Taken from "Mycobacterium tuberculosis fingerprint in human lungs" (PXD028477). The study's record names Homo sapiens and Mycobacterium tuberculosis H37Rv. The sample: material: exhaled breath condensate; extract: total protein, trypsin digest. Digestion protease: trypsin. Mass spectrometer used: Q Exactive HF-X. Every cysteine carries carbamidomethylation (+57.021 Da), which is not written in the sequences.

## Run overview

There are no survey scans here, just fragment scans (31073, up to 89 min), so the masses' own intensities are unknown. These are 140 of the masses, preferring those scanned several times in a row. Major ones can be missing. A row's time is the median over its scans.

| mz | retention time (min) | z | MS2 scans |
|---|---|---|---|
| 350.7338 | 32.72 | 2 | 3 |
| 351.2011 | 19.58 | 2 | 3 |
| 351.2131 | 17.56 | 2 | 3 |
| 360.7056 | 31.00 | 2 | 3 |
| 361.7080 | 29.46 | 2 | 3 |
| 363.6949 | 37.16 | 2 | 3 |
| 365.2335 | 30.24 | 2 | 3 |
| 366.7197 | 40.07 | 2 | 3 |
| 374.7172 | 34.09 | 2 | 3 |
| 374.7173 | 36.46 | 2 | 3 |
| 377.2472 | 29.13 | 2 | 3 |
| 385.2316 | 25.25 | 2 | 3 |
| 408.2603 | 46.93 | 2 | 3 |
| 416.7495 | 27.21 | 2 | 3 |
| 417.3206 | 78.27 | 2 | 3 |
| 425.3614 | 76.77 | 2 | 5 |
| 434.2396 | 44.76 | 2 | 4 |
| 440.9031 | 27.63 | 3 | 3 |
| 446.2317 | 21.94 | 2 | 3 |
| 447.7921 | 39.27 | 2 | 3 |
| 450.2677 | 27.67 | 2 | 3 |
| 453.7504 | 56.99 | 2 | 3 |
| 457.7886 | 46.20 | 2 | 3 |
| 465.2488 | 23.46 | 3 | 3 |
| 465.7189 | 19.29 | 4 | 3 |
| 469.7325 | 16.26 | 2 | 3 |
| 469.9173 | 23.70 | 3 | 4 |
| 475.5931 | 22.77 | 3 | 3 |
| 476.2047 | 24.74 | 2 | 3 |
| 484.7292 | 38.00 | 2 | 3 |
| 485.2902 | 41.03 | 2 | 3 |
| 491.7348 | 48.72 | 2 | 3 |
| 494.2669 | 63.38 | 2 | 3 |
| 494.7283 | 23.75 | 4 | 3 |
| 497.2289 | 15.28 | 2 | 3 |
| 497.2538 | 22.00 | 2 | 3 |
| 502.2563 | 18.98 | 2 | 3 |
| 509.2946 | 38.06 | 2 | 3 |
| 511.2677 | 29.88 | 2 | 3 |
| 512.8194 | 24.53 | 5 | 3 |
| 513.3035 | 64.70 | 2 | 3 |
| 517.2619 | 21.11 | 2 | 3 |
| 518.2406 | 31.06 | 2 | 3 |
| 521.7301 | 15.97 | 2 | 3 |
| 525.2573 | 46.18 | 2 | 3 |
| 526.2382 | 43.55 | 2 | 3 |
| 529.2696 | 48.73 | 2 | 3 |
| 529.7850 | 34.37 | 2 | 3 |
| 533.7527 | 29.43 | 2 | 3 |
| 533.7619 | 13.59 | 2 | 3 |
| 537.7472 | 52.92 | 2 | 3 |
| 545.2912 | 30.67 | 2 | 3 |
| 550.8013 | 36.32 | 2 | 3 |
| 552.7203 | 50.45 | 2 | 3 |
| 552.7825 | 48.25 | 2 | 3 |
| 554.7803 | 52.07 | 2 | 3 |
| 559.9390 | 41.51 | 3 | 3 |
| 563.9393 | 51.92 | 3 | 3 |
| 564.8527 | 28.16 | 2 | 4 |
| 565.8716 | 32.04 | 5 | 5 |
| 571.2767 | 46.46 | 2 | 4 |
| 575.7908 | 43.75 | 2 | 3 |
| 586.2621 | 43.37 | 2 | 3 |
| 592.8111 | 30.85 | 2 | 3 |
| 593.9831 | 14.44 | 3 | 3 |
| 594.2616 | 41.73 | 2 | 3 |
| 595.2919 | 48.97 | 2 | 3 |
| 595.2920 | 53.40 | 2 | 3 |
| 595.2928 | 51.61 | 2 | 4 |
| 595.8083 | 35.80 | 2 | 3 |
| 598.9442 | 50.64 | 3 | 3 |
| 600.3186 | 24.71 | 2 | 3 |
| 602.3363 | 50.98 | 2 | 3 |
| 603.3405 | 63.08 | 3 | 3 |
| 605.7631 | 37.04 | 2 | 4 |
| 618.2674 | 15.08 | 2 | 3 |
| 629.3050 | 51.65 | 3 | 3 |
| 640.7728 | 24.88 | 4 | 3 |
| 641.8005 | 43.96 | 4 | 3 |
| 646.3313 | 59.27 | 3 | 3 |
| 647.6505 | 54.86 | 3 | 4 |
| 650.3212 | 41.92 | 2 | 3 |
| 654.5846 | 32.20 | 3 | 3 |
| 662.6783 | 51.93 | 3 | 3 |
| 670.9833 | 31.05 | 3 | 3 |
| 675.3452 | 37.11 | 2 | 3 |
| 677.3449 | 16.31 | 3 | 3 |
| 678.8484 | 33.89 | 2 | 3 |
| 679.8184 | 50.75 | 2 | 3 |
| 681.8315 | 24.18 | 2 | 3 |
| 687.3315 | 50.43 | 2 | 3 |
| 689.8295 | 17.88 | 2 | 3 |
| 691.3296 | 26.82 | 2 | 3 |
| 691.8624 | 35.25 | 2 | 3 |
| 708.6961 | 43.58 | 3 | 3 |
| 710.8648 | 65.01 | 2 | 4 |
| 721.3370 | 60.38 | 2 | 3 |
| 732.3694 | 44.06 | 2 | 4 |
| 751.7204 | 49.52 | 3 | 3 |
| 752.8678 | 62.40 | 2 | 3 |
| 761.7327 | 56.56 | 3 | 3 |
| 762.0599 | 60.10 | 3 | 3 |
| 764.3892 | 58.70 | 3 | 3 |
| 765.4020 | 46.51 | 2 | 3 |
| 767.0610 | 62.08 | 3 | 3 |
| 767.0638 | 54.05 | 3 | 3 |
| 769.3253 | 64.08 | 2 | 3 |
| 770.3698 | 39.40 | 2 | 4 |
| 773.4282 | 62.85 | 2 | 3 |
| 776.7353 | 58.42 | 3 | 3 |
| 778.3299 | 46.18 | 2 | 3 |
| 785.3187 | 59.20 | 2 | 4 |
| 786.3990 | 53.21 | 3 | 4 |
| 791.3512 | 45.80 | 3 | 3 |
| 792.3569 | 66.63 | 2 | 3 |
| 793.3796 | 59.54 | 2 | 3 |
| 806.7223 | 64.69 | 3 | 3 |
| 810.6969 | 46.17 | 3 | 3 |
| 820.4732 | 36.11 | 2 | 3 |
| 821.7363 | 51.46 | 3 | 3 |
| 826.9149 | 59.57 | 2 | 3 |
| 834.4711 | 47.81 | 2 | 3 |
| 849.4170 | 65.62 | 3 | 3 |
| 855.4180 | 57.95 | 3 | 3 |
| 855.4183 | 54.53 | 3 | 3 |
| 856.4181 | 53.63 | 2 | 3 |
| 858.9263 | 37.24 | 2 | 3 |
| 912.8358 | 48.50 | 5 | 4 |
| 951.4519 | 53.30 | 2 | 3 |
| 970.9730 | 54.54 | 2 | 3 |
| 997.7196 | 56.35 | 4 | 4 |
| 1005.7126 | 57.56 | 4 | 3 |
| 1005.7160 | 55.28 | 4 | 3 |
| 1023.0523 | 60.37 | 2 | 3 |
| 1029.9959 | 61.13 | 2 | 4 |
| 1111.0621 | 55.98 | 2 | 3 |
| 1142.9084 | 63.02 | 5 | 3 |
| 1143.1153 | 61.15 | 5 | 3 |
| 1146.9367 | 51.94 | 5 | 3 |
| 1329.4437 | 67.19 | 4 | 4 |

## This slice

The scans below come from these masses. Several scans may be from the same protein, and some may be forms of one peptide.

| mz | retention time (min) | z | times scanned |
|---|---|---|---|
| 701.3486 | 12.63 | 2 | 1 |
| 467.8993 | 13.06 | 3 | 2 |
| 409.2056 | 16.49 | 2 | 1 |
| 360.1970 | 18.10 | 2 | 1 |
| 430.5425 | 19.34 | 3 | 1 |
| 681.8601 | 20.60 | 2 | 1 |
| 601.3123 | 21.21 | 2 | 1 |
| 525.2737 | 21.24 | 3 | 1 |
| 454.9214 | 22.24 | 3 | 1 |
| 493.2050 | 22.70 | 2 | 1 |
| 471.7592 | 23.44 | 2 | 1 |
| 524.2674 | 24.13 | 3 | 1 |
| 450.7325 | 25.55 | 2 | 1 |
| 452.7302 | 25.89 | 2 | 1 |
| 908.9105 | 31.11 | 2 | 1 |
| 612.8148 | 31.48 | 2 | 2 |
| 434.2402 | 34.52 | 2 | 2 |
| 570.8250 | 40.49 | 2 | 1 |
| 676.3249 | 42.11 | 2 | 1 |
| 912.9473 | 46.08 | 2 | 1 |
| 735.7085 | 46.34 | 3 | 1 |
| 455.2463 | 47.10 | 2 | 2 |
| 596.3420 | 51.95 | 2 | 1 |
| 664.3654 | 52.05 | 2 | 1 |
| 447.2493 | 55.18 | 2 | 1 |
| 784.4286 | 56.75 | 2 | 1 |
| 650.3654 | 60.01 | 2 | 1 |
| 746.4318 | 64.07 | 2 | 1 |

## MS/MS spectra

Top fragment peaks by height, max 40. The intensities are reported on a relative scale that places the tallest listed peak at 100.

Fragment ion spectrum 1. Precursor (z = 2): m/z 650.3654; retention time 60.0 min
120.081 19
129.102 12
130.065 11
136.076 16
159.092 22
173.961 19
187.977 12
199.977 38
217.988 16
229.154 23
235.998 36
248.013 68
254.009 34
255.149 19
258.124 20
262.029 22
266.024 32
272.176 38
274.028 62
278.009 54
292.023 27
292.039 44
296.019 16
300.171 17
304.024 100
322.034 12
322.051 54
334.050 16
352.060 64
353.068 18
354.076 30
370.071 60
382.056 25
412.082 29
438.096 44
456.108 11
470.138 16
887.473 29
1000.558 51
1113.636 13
Rank 1: WLLNYRPQPL (0.70) / other (0.30)
Protein: NAD-specific glutamate dehydrogenase (gdh, O53203, Mycobacterium tuberculosis), if the peptide is right
Fragment ions: 229.154 = y2; 887.473 = y7; 1000.558 = y8; 1113.636 = y9; 300.171 = b2; 272.176 = a2; 136.076 = imm. Y; 159.092 = imm. W

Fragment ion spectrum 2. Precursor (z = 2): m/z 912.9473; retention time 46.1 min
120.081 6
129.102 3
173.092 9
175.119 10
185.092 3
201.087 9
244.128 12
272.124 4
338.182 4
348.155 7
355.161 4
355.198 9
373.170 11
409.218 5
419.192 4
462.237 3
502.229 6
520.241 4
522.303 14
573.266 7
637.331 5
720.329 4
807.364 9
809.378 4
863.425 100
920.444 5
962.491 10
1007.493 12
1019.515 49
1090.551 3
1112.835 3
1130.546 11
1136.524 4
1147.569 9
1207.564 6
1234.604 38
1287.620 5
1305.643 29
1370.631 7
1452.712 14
Rank 1: TAAEFASQGVPEDLAYR (0.90)
Protein: NAD-specific glutamate dehydrogenase (gdh, O53203, Mycobacterium tuberculosis)
Fragment ions: 175.119 = y1; 338.182 = y2; 409.218 = y3; 522.303 = y4; 637.331 = y5; 863.425 = y7; 962.491 = y8; 1019.515 = y9; 1147.569 = y10; 1234.604 = y11; 1305.643 = y12; 1452.712 = y13; 173.092 = b2; 244.128 = b3; 373.170 = b4; 520.241 = b5; 1130.546 = y10-NH3; 1287.620 = y12-H2O; 355.161 = b4-H2O; 502.229 = b5-H2O; 573.266 = b6-H2O; 201.087 = internal-AE; 272.124 = internal-AAE; 348.155 = internal-AEF; 419.192 = internal-AAEF; 120.081 = imm. F

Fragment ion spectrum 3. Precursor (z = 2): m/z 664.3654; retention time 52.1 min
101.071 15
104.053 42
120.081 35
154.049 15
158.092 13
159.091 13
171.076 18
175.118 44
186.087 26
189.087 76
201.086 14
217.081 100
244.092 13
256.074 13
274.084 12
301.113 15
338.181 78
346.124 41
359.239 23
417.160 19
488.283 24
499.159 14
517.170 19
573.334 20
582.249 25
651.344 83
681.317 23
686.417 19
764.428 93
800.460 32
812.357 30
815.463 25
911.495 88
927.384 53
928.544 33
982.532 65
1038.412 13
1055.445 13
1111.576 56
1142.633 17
Rank 1: NADVLEIPTISR (0.99)
Protein: NAD-specific glutamate dehydrogenase (gdh, O53203, Mycobacterium tuberculosis)
Fragment ions: 175.118 = y1; 573.334 = y5; 686.417 = y6; 815.463 = y7; 928.544 = y8; 1142.633 = y10; 186.087 = b2; 301.113 = b3; 158.092 = a2

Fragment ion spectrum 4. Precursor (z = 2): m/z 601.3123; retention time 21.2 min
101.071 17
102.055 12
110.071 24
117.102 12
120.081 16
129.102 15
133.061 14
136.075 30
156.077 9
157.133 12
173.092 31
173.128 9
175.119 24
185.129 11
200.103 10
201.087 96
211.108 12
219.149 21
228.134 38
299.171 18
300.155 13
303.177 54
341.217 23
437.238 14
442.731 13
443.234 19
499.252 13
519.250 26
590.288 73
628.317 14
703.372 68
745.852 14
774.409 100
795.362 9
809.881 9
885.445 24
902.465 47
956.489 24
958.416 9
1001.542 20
Rank 1: AEVQAIATDGAR (0.99)
Protein: 2-isopropylmalate synthase (leuA, P9WQB3, Mycobacterium tuberculosis)
Fragment ions: 175.119 = y1; 303.177 = y3; 519.250 = y5; 590.288 = y6; 703.372 = y7; 774.409 = y8; 902.465 = y9; 1001.542 = y10; 201.087 = b2; 300.155 = b3; 499.252 = b5; 885.445 = y9-NH3; 442.731 = y9-H2O++; 173.092 = a2; 157.133 = internal-AI-CO; 185.129 = internal-AI; 200.103 = internal-QA; 228.134 = internal-VQ; 299.171 = internal-VQA; 101.071 = imm. Q; 102.055 = imm. E

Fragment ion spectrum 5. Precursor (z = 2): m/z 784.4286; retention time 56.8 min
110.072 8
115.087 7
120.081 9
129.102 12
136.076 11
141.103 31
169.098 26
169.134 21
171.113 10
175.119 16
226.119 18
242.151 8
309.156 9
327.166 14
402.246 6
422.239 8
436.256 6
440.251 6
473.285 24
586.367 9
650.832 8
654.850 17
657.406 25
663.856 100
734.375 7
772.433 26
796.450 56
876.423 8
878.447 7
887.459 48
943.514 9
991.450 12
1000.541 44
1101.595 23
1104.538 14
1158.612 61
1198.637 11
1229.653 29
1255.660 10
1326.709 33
Rank 1: AGLPAGTLDDAIGQLR (0.99)
Protein: Serine/threonine protein phosphatase PstP (pstP, P9WHW5, Mycobacterium tuberculosis)
Fragment ions: 175.119 = y1; 473.285 = y4; 586.367 = y5; 657.406 = y6; 772.433 = y7; 887.459 = y8; 1000.541 = y9; 1101.595 = y10; 1158.612 = y11; 1229.653 = y12; 1326.709 = y13; 663.856 = y13++; 242.151 = b3; 654.850 = y13-H2O++; 141.103 = internal-PA-CO; 169.098 = internal-PA; 171.113 = internal-GL; 226.119 = internal-PAG; 327.166 = internal-PAGT; 440.251 = internal-PAGTL
Likely also present: TPDGPTGFPPGLWAR [z=2] - 796.450 = y7; 943.514 = y8; 1198.637 = y11; 1255.660 = y12

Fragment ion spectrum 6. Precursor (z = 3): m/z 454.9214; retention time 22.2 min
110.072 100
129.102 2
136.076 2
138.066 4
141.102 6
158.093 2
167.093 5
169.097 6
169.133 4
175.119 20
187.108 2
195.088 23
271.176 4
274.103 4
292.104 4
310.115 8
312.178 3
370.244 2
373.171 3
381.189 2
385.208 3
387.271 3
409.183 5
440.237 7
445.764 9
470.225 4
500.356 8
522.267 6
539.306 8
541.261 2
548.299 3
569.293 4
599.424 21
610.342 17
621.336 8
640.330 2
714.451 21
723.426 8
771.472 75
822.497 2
Rank 1: APVSGEVIAVQHR (0.99)
Protein: Phosphatidylserine decarboxylase proenzyme (psd, P9WHQ5, Mycobacterium tuberculosis)
Fragment ions: 175.119 = y1; 312.178 = y2; 440.237 = y3; 539.306 = y4; 610.342 = y5; 723.426 = y6; 822.497 = y7; 548.299 = y10++; 169.097 = b2; 541.261 = b6; 640.330 = b7; 158.093 = y1-NH3; 141.102 = a2; 187.108 = internal-VS; 274.103 = internal-SGE; 373.171 = internal-VSGE; 470.225 = internal-PVSGE; 569.293 = internal-PVSGEV; 110.072 = imm. H

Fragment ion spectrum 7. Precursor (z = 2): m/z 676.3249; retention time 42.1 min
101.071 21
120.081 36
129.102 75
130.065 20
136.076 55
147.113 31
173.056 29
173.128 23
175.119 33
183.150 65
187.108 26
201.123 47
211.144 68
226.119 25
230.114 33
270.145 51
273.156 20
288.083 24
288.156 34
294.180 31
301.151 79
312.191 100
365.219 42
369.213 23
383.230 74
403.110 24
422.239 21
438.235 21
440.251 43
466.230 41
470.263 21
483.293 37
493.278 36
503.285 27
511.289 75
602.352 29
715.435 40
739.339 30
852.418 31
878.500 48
Rank 1: DGDDAYLVVAADK (0.99)
Protein: NAD-specific glutamate dehydrogenase (gdh, O53203, Mycobacterium tuberculosis)
Fragment ions: 147.113 = y1; 503.285 = y5; 602.352 = y6; 715.435 = y7; 878.500 = y8; 173.056 = b2; 288.083 = b3; 403.110 = b4; 129.102 = y1-H2O; 136.076 = imm. Y

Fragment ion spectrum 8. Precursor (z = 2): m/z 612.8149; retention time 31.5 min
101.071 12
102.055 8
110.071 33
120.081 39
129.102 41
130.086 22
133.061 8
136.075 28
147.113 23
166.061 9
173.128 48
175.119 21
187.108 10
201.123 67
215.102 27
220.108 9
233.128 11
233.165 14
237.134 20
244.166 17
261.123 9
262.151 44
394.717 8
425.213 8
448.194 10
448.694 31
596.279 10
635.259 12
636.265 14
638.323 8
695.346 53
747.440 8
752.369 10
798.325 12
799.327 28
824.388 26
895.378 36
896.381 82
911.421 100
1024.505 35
Rank 1: SLISEGGGVYSR (0.99)
Protein: NAD-specific glutamate dehydrogenase (gdh, O53203, Mycobacterium tuberculosis)
Fragment ions: 175.119 = y1; 262.151 = y2; 425.213 = y3; 638.323 = y6; 695.346 = y7; 824.388 = y8; 911.421 = y9; 1024.505 = y10; 201.123 = b2; 173.128 = a2; 102.055 = imm. E; 136.075 = imm. Y

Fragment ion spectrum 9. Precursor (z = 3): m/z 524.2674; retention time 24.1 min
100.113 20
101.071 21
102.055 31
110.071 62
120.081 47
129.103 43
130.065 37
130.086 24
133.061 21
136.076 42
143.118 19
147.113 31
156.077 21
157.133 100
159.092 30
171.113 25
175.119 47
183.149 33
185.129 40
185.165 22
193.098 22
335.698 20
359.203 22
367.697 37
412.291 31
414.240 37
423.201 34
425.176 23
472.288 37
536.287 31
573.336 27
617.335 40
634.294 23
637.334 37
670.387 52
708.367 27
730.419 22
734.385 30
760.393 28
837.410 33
Rank 1: ALTGHEVEPTLTM(ox)R (0.95)
Protein: Serine/threonine protein phosphatase PstP (pstP, P9WHW5, Mycobacterium tuberculosis)
Fragment ions: 175.119 = y1; 423.201 = y3; 536.287 = y4; 637.334 = y5; 734.385 = y6; 367.697 = y6++; 185.129 = b2; 708.367 = b7; 837.410 = b8; 359.203 = y3-CH4SO; 472.288 = y4-CH4SO; 573.336 = y5-CH4SO; 670.387 = y6-CH4SO; 335.698 = y6-CH4SO++; 157.133 = a2; 425.176 = internal-TGHE; 102.055 = imm. E; 110.071 = imm. H

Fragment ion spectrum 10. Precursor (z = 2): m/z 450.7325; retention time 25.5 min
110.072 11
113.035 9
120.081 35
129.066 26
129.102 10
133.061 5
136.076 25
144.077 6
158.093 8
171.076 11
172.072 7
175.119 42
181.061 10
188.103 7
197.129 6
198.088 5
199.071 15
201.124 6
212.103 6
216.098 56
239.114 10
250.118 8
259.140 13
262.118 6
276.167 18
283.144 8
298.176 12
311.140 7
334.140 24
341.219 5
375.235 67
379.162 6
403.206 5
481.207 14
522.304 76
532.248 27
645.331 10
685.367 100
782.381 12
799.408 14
Rank 1: TNYFVTR (0.99)
Protein: NAD-specific glutamate dehydrogenase (gdh, O53203, Mycobacterium tuberculosis)
Fragment ions: 175.119 = y1; 276.167 = y2; 375.235 = y3; 522.304 = y4; 685.367 = y5; 799.408 = y6; 216.098 = b2; 379.162 = b3; 158.093 = y1-NH3; 259.140 = y2-NH3; 782.381 = y6-NH3; 198.088 = b2-H2O; 199.071 = b2-NH3; 188.103 = a2; 201.124 = internal-VT; 283.144 = internal-YF-CO; 311.140 = internal-YF; 120.081 = imm. F; 136.076 = imm. Y

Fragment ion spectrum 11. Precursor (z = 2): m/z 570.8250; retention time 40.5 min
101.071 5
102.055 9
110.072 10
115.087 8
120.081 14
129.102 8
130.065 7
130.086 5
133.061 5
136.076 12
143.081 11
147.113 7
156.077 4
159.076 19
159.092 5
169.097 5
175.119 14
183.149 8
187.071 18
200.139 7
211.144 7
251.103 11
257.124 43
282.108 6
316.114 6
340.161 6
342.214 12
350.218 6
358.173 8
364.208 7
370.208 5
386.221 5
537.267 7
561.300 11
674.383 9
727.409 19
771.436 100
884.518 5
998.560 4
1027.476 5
Rank 1: AANLPIALSDR (0.99)
Protein: NAD-specific glutamate dehydrogenase (gdh, O53203, Mycobacterium tuberculosis)
Fragment ions: 175.119 = y1; 561.300 = y5; 674.383 = y6; 771.436 = y7; 386.221 = y7++; 884.518 = y8; 998.560 = y9; 143.081 = b2; 257.124 = b3; 370.208 = b4; 115.087 = a2; 342.214 = a4; 183.149 = internal-LP-CO; 211.144 = internal-LP

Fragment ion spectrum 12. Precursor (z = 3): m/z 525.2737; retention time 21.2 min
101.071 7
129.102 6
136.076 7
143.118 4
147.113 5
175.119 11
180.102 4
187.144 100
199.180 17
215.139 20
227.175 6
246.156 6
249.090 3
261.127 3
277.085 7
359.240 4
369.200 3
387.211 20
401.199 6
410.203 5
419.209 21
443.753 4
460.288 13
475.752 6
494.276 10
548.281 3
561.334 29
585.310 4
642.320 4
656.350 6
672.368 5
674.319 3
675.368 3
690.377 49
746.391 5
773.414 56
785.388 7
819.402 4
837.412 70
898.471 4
Rank 1: ILSTGGM(ox)LEAAHTTR (0.90)
Protein: Quinolinate synthase (nadA, P9WJK1, Mycobacterium tuberculosis)
Fragment ions: 175.119 = y1; 585.310 = y5; 656.350 = y6; 785.388 = y7; 898.471 = y8; 674.319 = y13++; 227.175 = b2; 642.320 = y13-CH4SO++; 199.180 = a2

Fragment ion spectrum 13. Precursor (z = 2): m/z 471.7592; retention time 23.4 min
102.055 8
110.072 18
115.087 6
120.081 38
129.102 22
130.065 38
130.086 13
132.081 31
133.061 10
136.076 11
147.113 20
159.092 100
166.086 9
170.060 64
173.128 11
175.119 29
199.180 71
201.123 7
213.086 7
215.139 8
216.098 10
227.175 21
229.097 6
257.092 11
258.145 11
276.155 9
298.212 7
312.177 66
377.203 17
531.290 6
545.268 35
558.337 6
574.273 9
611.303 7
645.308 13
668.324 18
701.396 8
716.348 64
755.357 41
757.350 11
Rank 1: LIAAFDHR (0.90)
Protein: NAD-specific glutamate dehydrogenase (gdh, O53203, Mycobacterium tuberculosis)
Fragment ions: 175.119 = y1; 312.177 = y2; 574.273 = y4; 645.308 = y5; 716.348 = y6; 227.175 = b2; 298.212 = b3; 199.180 = a2; 110.072 = imm. H; 120.081 = imm. F
Likely also present: WSGSFTEK [z=2] - 147.113 = y1; 276.155 = y2; 377.203 = y3; 611.303 = y5; 668.324 = y6; 755.357 = y7

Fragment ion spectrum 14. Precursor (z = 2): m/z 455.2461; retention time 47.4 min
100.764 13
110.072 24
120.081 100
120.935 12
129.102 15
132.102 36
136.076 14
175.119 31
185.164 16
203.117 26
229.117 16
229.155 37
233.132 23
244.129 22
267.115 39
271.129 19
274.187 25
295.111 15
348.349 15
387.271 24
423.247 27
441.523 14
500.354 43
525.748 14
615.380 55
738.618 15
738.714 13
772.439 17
Rank 1: M(ox)FDLLVR (0.99)
Protein: 2-isopropylmalate synthase (leuA, P9WQB3, Mycobacterium tuberculosis)
Fragment ions: 175.119 = y1; 274.187 = y2; 387.271 = y3; 500.354 = y4; 615.380 = y5; 295.111 = b2; 267.115 = a2; 423.247 = parent-CH4SO++; 229.117 = internal-DL; 120.081 = imm. F

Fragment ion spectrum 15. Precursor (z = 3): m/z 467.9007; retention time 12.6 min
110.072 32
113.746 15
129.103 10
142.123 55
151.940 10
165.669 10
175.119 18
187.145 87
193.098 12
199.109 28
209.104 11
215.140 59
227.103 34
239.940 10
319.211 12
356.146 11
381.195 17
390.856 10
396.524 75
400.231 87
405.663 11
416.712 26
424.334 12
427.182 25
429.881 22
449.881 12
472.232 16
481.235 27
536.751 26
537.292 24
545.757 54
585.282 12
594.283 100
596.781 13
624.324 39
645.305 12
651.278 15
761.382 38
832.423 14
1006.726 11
Rank 1: ITPEEAHSHPQR (0.99)
Protein: Serine/threonine protein phosphatase PstP (pstP, P9WHW5, Mycobacterium tuberculosis)
Fragment ions: 175.119 = y1; 400.231 = y3; 537.292 = y4; 624.324 = y5; 761.382 = y6; 381.195 = y6++; 832.423 = y7; 416.712 = y7++; 481.235 = y8++; 545.757 = y9++; 594.283 = y10++; 396.524 = y10+++; 215.140 = b2; 472.232 = y8-H2O++; 536.751 = y9-H2O++; 585.282 = y10-H2O++; 187.145 = a2; 199.109 = internal-TP; 209.104 = internal-AH; 227.103 = internal-PE; 356.146 = internal-PEE; 427.182 = internal-PEEA; 651.278 = internal-PEEAHS; 110.072 = imm. H

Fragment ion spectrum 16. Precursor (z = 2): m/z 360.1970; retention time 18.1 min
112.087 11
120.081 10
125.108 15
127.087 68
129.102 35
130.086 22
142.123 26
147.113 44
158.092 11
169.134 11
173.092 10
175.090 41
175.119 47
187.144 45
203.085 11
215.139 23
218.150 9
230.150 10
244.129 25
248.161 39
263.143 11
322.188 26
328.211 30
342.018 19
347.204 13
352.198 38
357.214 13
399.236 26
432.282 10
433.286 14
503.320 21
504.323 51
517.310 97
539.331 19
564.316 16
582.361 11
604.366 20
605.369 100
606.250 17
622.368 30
Rank 1: AMGITAR (0.90)
Protein: NAD-specific glutamate dehydrogenase (gdh, O53203, Mycobacterium tuberculosis)
Fragment ions: 175.119 = y1; 347.204 = y3; 517.310 = y5; 203.085 = b2; 158.092 = y1-NH3; 175.090 = a2; 112.087 = imm. R-NH3

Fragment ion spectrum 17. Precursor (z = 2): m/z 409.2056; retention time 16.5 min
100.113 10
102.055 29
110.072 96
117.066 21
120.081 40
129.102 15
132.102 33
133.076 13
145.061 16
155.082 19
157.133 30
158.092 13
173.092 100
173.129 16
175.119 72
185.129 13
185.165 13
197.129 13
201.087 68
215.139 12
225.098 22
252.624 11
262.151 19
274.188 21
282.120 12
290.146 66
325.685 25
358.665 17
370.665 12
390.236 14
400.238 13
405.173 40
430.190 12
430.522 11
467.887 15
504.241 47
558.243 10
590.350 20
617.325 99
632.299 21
Rank 1: AELVDDR (0.98)
Protein: Acetolactate synthase large subunit IlvG (ilvG, P9WG39, Mycobacterium tuberculosis)
Fragment ions: 175.119 = y1; 290.146 = y2; 405.173 = y3; 504.241 = y4; 252.624 = y4++; 617.325 = y5; 201.087 = b2; 158.092 = y1-NH3; 173.092 = a2; 102.055 = imm. E

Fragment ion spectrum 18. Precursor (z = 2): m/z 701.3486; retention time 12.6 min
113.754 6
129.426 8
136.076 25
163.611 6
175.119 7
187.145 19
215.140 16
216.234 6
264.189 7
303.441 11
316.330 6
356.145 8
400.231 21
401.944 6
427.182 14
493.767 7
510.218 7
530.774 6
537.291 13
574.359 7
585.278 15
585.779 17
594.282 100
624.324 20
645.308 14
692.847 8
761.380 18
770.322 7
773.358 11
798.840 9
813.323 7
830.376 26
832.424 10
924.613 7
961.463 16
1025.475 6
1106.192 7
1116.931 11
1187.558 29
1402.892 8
Same neutral mass as scan 15, in a different charge state and at about the same time. Shared peaks include scan 15's b2, y1, y3, y4, y5, y6, y7 and y10++.
Rank 1: ITPEEAHSHPQR (0.99)
Protein: Serine/threonine protein phosphatase PstP (pstP, P9WHW5, Mycobacterium tuberculosis)
Fragment ions: 175.119 = y1; 400.231 = y3; 537.291 = y4; 624.324 = y5; 761.380 = y6; 832.424 = y7; 961.463 = y8; 1187.558 = y10; 594.282 = y10++; 215.140 = b2; 585.278 = y10-H2O++; 187.145 = a2; 356.145 = internal-PEE; 427.182 = internal-PEEA; 585.779 = y10-H2O++ isotope

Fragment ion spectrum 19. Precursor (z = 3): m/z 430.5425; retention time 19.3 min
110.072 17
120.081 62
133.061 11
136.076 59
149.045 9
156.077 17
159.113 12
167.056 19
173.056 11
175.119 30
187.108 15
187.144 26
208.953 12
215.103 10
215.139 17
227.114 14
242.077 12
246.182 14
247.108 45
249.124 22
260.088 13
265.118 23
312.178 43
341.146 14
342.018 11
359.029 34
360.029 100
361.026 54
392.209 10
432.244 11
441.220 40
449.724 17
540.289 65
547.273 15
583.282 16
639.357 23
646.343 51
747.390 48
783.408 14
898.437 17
Rank 1: EYVDGSVVEHR (0.99)
Protein: NAD-specific glutamate dehydrogenase (gdh, O53203, Mycobacterium tuberculosis)
Fragment ions: 175.119 = y1; 312.178 = y2; 441.220 = y3; 540.289 = y4; 639.357 = y5; 783.408 = y7; 392.209 = y7++; 898.437 = y8; 449.724 = y8++; 265.118 = a2; 242.077 = internal-DGS-H2O; 260.088 = internal-DGS; 110.072 = imm. H; 136.076 = imm. Y

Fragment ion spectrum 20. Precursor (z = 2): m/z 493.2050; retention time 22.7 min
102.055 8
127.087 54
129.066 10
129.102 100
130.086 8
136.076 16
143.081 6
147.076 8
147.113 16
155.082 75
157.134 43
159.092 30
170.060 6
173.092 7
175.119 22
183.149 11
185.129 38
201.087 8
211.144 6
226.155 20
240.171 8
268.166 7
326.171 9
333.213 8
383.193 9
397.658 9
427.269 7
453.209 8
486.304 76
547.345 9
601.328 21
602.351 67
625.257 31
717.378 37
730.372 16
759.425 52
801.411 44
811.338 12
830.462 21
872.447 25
Rank 1: SSWGDYDR (0.90)
Protein: a variant or close relative of NAD-specific glutamate dehydrogenase (gdh, O53203, Mycobacterium tuberculosis)
Fragment ions: 175.119 = y1; 453.209 = y3; 625.257 = y5; 811.338 = y6; 397.658 = y6-NH3++; 147.076 = a2; 136.076 = imm. Y; 159.092 = imm. W
Likely also present: LAAEDPTLR [z=2] - 185.129 = b2; 486.304 = y4; 601.328 = y5; 730.372 = y6; 801.411 = y7; 872.447 = y8

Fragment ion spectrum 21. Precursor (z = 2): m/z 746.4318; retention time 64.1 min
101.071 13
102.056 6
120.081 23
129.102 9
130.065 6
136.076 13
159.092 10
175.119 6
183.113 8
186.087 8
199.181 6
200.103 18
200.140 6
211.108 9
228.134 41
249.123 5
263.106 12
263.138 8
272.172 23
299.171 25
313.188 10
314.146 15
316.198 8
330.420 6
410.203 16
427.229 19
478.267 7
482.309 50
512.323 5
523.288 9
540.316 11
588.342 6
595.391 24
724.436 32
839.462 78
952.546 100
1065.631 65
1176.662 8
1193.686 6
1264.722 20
Rank 1: LNAQLIDELPLPR (0.99)
Protein: NAD-specific glutamate dehydrogenase (gdh, O53203, Mycobacterium tuberculosis)
Fragment ions: 175.119 = y1; 272.172 = y2; 482.309 = y4; 595.391 = y5; 724.436 = y6; 839.462 = y7; 952.546 = y8; 1065.631 = y9; 1193.686 = y10; 1264.722 = y11; 228.134 = b2; 299.171 = b3; 427.229 = b4; 540.316 = b5; 1176.662 = y10-NH3; 588.342 = y10-H2O++; 211.108 = b2-NH3; 410.203 = b4-NH3; 523.288 = b5-NH3; 200.140 = a2; 512.323 = a5; 186.087 = internal-NA; 200.103 = internal-AQ; 313.188 = internal-AQL; 314.146 = internal-NAQ; 101.071 = imm. Q; 102.056 = imm. E

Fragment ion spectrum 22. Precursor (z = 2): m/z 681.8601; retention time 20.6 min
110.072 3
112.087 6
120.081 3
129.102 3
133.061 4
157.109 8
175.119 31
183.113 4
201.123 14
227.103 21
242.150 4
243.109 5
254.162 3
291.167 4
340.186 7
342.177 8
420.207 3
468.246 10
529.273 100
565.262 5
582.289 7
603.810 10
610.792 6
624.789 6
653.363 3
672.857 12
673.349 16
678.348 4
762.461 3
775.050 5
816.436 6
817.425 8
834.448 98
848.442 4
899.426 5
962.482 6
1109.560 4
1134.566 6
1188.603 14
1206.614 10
Rank 1: RPPLPTGDPAADR (0.90)
Protein: NAD-specific glutamate dehydrogenase (gdh, O53203, Mycobacterium tuberculosis)
Fragment ions: 175.119 = y1; 529.273 = y5; 899.426 = y9; 1109.560 = y11; 1206.614 = y12; 603.810 = y12++; 254.162 = b2; 834.448 = b8; 1188.603 = b12; 157.109 = y1-H2O; 816.436 = b8-H2O; 817.425 = b8-NH3; 672.857 = parent-H2O++; 673.349 = parent-NH3++; 112.087 = imm. R-NH3

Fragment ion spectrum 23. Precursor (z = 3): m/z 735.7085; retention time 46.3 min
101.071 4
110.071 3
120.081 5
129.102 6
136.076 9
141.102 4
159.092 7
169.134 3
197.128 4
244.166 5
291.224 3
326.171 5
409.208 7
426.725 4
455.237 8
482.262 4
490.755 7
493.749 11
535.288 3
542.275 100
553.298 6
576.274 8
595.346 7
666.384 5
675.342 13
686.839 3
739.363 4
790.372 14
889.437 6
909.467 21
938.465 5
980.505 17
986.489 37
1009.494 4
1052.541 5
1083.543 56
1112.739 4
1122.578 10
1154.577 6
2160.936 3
Rank 1: LPEVGVAGEGAAAPPVDVSEANR (0.99)
Protein: NAD-specific glutamate dehydrogenase (gdh, O53203, Mycobacterium tuberculosis)
Fragment ions: 576.274 = y5; 675.342 = y6; 790.372 = y7; 889.437 = y8; 986.489 = y9; 493.749 = y9++; 1083.543 = y10; 542.275 = y10++; 1154.577 = y11; 595.346 = b6; 666.384 = b7; 909.467 = b10; 980.505 = b11; 1122.578 = b13; 169.134 = internal-PV-CO; 197.128 = internal-PV; 326.171 = internal-PEV; 409.208 = internal-PPVD; 482.262 = internal-PEVGV; 553.298 = internal-PEVGVA

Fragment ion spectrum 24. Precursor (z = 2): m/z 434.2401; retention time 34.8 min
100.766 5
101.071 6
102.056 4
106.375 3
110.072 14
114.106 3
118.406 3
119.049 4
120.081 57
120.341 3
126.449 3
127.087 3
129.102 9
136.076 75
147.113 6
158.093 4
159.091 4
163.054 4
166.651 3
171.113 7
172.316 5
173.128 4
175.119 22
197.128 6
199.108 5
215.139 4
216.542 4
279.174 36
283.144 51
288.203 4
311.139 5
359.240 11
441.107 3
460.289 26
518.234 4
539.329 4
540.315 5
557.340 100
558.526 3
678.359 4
Rank 1: YFPTALR (0.99)
Protein: NAD-specific glutamate dehydrogenase (gdh, O53203, Mycobacterium tuberculosis)
Fragment ions: 175.119 = y1; 288.203 = y2; 359.240 = y3; 460.289 = y4; 557.340 = y5; 279.174 = y5++; 311.139 = b2; 158.093 = y1-NH3; 539.329 = y5-H2O; 540.315 = y5-NH3; 283.144 = a2; 171.113 = internal-PT-CO; 199.108 = internal-PT; 120.081 = imm. F; 136.076 = imm. Y

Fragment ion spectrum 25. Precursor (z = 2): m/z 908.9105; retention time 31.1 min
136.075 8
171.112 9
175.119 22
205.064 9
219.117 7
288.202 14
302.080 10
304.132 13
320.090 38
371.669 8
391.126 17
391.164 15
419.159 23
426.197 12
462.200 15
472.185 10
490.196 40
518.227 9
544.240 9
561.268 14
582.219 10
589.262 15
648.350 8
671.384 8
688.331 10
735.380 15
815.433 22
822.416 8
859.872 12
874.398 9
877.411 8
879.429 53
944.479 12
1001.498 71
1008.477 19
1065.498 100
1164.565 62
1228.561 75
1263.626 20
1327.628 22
Rank 1: VADGM(ox)VYGEGSSGM(ox)GVLR (0.99)
Protein: NAD-specific glutamate dehydrogenase (gdh, O53203, Mycobacterium tuberculosis)
Fragment ions: 175.119 = y1; 288.202 = y2; 648.350 = y6; 735.380 = y7; 822.416 = y8; 879.429 = y9; 1008.477 = y10; 1065.498 = y11; 1228.561 = y12; 1327.628 = y13; 171.112 = b2; 490.196 = b5; 589.262 = b6; 671.384 = y7-CH4SO; 815.433 = y9-CH4SO; 944.479 = y10-CH4SO; 1001.498 = y11-CH4SO; 1164.565 = y12-CH4SO; 1263.626 = y13-CH4SO; 426.197 = b5-CH4SO; 472.185 = b5-H2O; 688.331 = b7-CH4SO; 874.398 = b9-CH4SO; 462.200 = a5; 561.268 = a6; 205.064 = internal-GM(ox); 304.132 = internal-GM(ox)V; 320.090 = internal-DGM(ox); 391.126 = internal-ADGM(ox); 419.159 = internal-DGM(ox)V; 136.075 = imm. Y

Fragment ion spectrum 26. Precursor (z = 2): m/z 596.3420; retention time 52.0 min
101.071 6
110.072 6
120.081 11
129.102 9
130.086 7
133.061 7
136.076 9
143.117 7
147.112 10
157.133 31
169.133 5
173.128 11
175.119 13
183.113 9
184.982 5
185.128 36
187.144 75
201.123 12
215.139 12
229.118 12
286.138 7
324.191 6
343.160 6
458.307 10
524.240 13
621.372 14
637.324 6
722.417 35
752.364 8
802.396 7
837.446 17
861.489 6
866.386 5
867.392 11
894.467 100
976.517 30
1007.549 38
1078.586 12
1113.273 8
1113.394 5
Rank 1: LAIGDTYGLIR (0.99)
Protein: Phosphatidylserine decarboxylase proenzyme (psd, P9WHQ5, Mycobacterium tuberculosis)
Fragment ions: 175.119 = y1; 458.307 = y4; 621.372 = y5; 722.417 = y6; 837.446 = y7; 894.467 = y8; 1007.549 = y9; 1078.586 = y10; 185.128 = b2; 157.133 = a2; 286.138 = internal-IGD; 136.076 = imm. Y

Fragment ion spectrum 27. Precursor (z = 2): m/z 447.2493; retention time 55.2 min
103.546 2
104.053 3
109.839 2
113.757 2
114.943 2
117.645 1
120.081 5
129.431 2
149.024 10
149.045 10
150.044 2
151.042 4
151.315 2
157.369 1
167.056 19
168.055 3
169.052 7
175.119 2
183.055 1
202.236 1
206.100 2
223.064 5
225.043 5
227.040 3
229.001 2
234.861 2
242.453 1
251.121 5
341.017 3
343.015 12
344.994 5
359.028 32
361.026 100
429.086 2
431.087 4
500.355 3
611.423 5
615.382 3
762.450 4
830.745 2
Against scan 14, the neutral mass is about 15.99 Da lighter. The peaks in common include that scan's y1, y4 and y5.
Rank 1: MFDLLVR (0.90)
Protein: 2-isopropylmalate synthase (leuA, P9WQB3, Mycobacterium tuberculosis)
Fragment ions: 175.119 = y1; 500.355 = y4; 615.382 = y5; 762.450 = y6; 251.121 = a2; 104.053 = imm. M; 120.081 = imm. F

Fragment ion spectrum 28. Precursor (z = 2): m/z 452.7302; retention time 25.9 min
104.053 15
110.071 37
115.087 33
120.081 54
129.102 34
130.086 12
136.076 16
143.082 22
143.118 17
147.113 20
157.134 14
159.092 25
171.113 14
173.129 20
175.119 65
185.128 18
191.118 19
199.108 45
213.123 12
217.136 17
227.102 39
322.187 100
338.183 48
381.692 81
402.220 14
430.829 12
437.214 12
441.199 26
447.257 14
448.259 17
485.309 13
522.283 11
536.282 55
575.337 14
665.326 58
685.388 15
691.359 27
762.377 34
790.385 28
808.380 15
Rank 1: AAPEVDFR (0.99)
Protein: Quinolinate synthase (nadA, P9WJK1, Mycobacterium tuberculosis)
Fragment ions: 175.119 = y1; 322.187 = y2; 437.214 = y3; 536.282 = y4; 665.326 = y5; 762.377 = y6; 381.692 = y6++; 143.082 = b2; 115.087 = a2; 199.108 = internal-PE-CO; 227.102 = internal-PE; 441.199 = internal-PEVD; 120.081 = imm. F

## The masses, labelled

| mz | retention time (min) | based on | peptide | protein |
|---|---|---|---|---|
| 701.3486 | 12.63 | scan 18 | ITPEEAHSHPQR | pstP |
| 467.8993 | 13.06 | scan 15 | ITPEEAHSHPQR | pstP |
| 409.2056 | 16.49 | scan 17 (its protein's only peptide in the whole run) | AELVDDR | ilvG (rests on one peptide) |
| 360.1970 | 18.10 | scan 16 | AMGITAR | gdh |
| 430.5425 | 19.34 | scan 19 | EYVDGSVVEHR | gdh |
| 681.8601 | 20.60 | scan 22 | RPPLPTGDPAADR | gdh |
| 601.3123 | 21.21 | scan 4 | AEVQAIATDGAR | leuA |
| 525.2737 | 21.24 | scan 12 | ILSTGGM(ox)LEAAHTTR | nadA |
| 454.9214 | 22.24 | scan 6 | APVSGEVIAVQHR | psd |
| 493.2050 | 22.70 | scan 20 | SSWGDYDR | a variant or close relative of gdh |
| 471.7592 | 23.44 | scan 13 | LIAAFDHR | gdh |
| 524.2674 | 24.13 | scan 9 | ALTGHEVEPTLTM(ox)R | pstP |
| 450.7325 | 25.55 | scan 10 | TNYFVTR | gdh |
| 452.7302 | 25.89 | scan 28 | AAPEVDFR | nadA |
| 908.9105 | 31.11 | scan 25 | VADGM(ox)VYGEGSSGM(ox)GVLR | gdh |
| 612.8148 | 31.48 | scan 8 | SLISEGGGVYSR | gdh |
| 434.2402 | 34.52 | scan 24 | YFPTALR | gdh |
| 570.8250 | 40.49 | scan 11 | AANLPIALSDR | gdh |
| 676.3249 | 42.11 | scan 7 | DGDDAYLVVAADK | gdh |
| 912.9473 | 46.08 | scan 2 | TAAEFASQGVPEDLAYR | gdh |
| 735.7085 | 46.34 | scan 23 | LPEVGVAGEGAAAPPVDVSEANR | gdh |
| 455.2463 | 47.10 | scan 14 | M(ox)FDLLVR | leuA |
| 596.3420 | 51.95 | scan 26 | LAIGDTYGLIR | psd |
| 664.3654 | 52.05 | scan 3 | NADVLEIPTISR | gdh |
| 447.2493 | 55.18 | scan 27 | MFDLLVR | leuA |
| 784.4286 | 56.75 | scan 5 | AGLPAGTLDDAIGQLR | pstP |
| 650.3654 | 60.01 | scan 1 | WLLNYRPQPL (uncertain) | gdh, if the peptide is right |
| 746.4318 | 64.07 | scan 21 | LNAQLIDELPLPR | gdh |

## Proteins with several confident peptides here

- Scans 2, 3, 7, 8, 10, 11, 13, 16, 19, 20, 21, 22, 23, 24 and 25: 15 peptides of NAD-specific glutamate dehydrogenase (gdh, O53203, Mycobacterium tuberculosis) or of its close relatives. Scan 1 may belong here too.
- Scans 4, 14 and 27: 2 peptides of 2-isopropylmalate synthase (leuA, P9WQB3, Mycobacterium tuberculosis). These scans cover residues 98-104 and 186-197 of its 644 residues.
- Scans 5, 9, 15 and 18: 3 peptides of Serine/threonine protein phosphatase PstP (pstP, P9WHW5, Mycobacterium tuberculosis). These scans cover residues 148-159, 165-178 and 398-413 of its 514 residues.
- Scans 6 and 26: 2 peptides of Phosphatidylserine decarboxylase proenzyme (psd, P9WHQ5, Mycobacterium tuberculosis). These scans cover residues 121-133 and 187-197 of its 231 residues.
- Scans 12 and 28: 2 peptides of Quinolinate synthase (nadA, P9WJK1, Mycobacterium tuberculosis). These scans cover residues 252-266 and 285-292 of its 349 residues.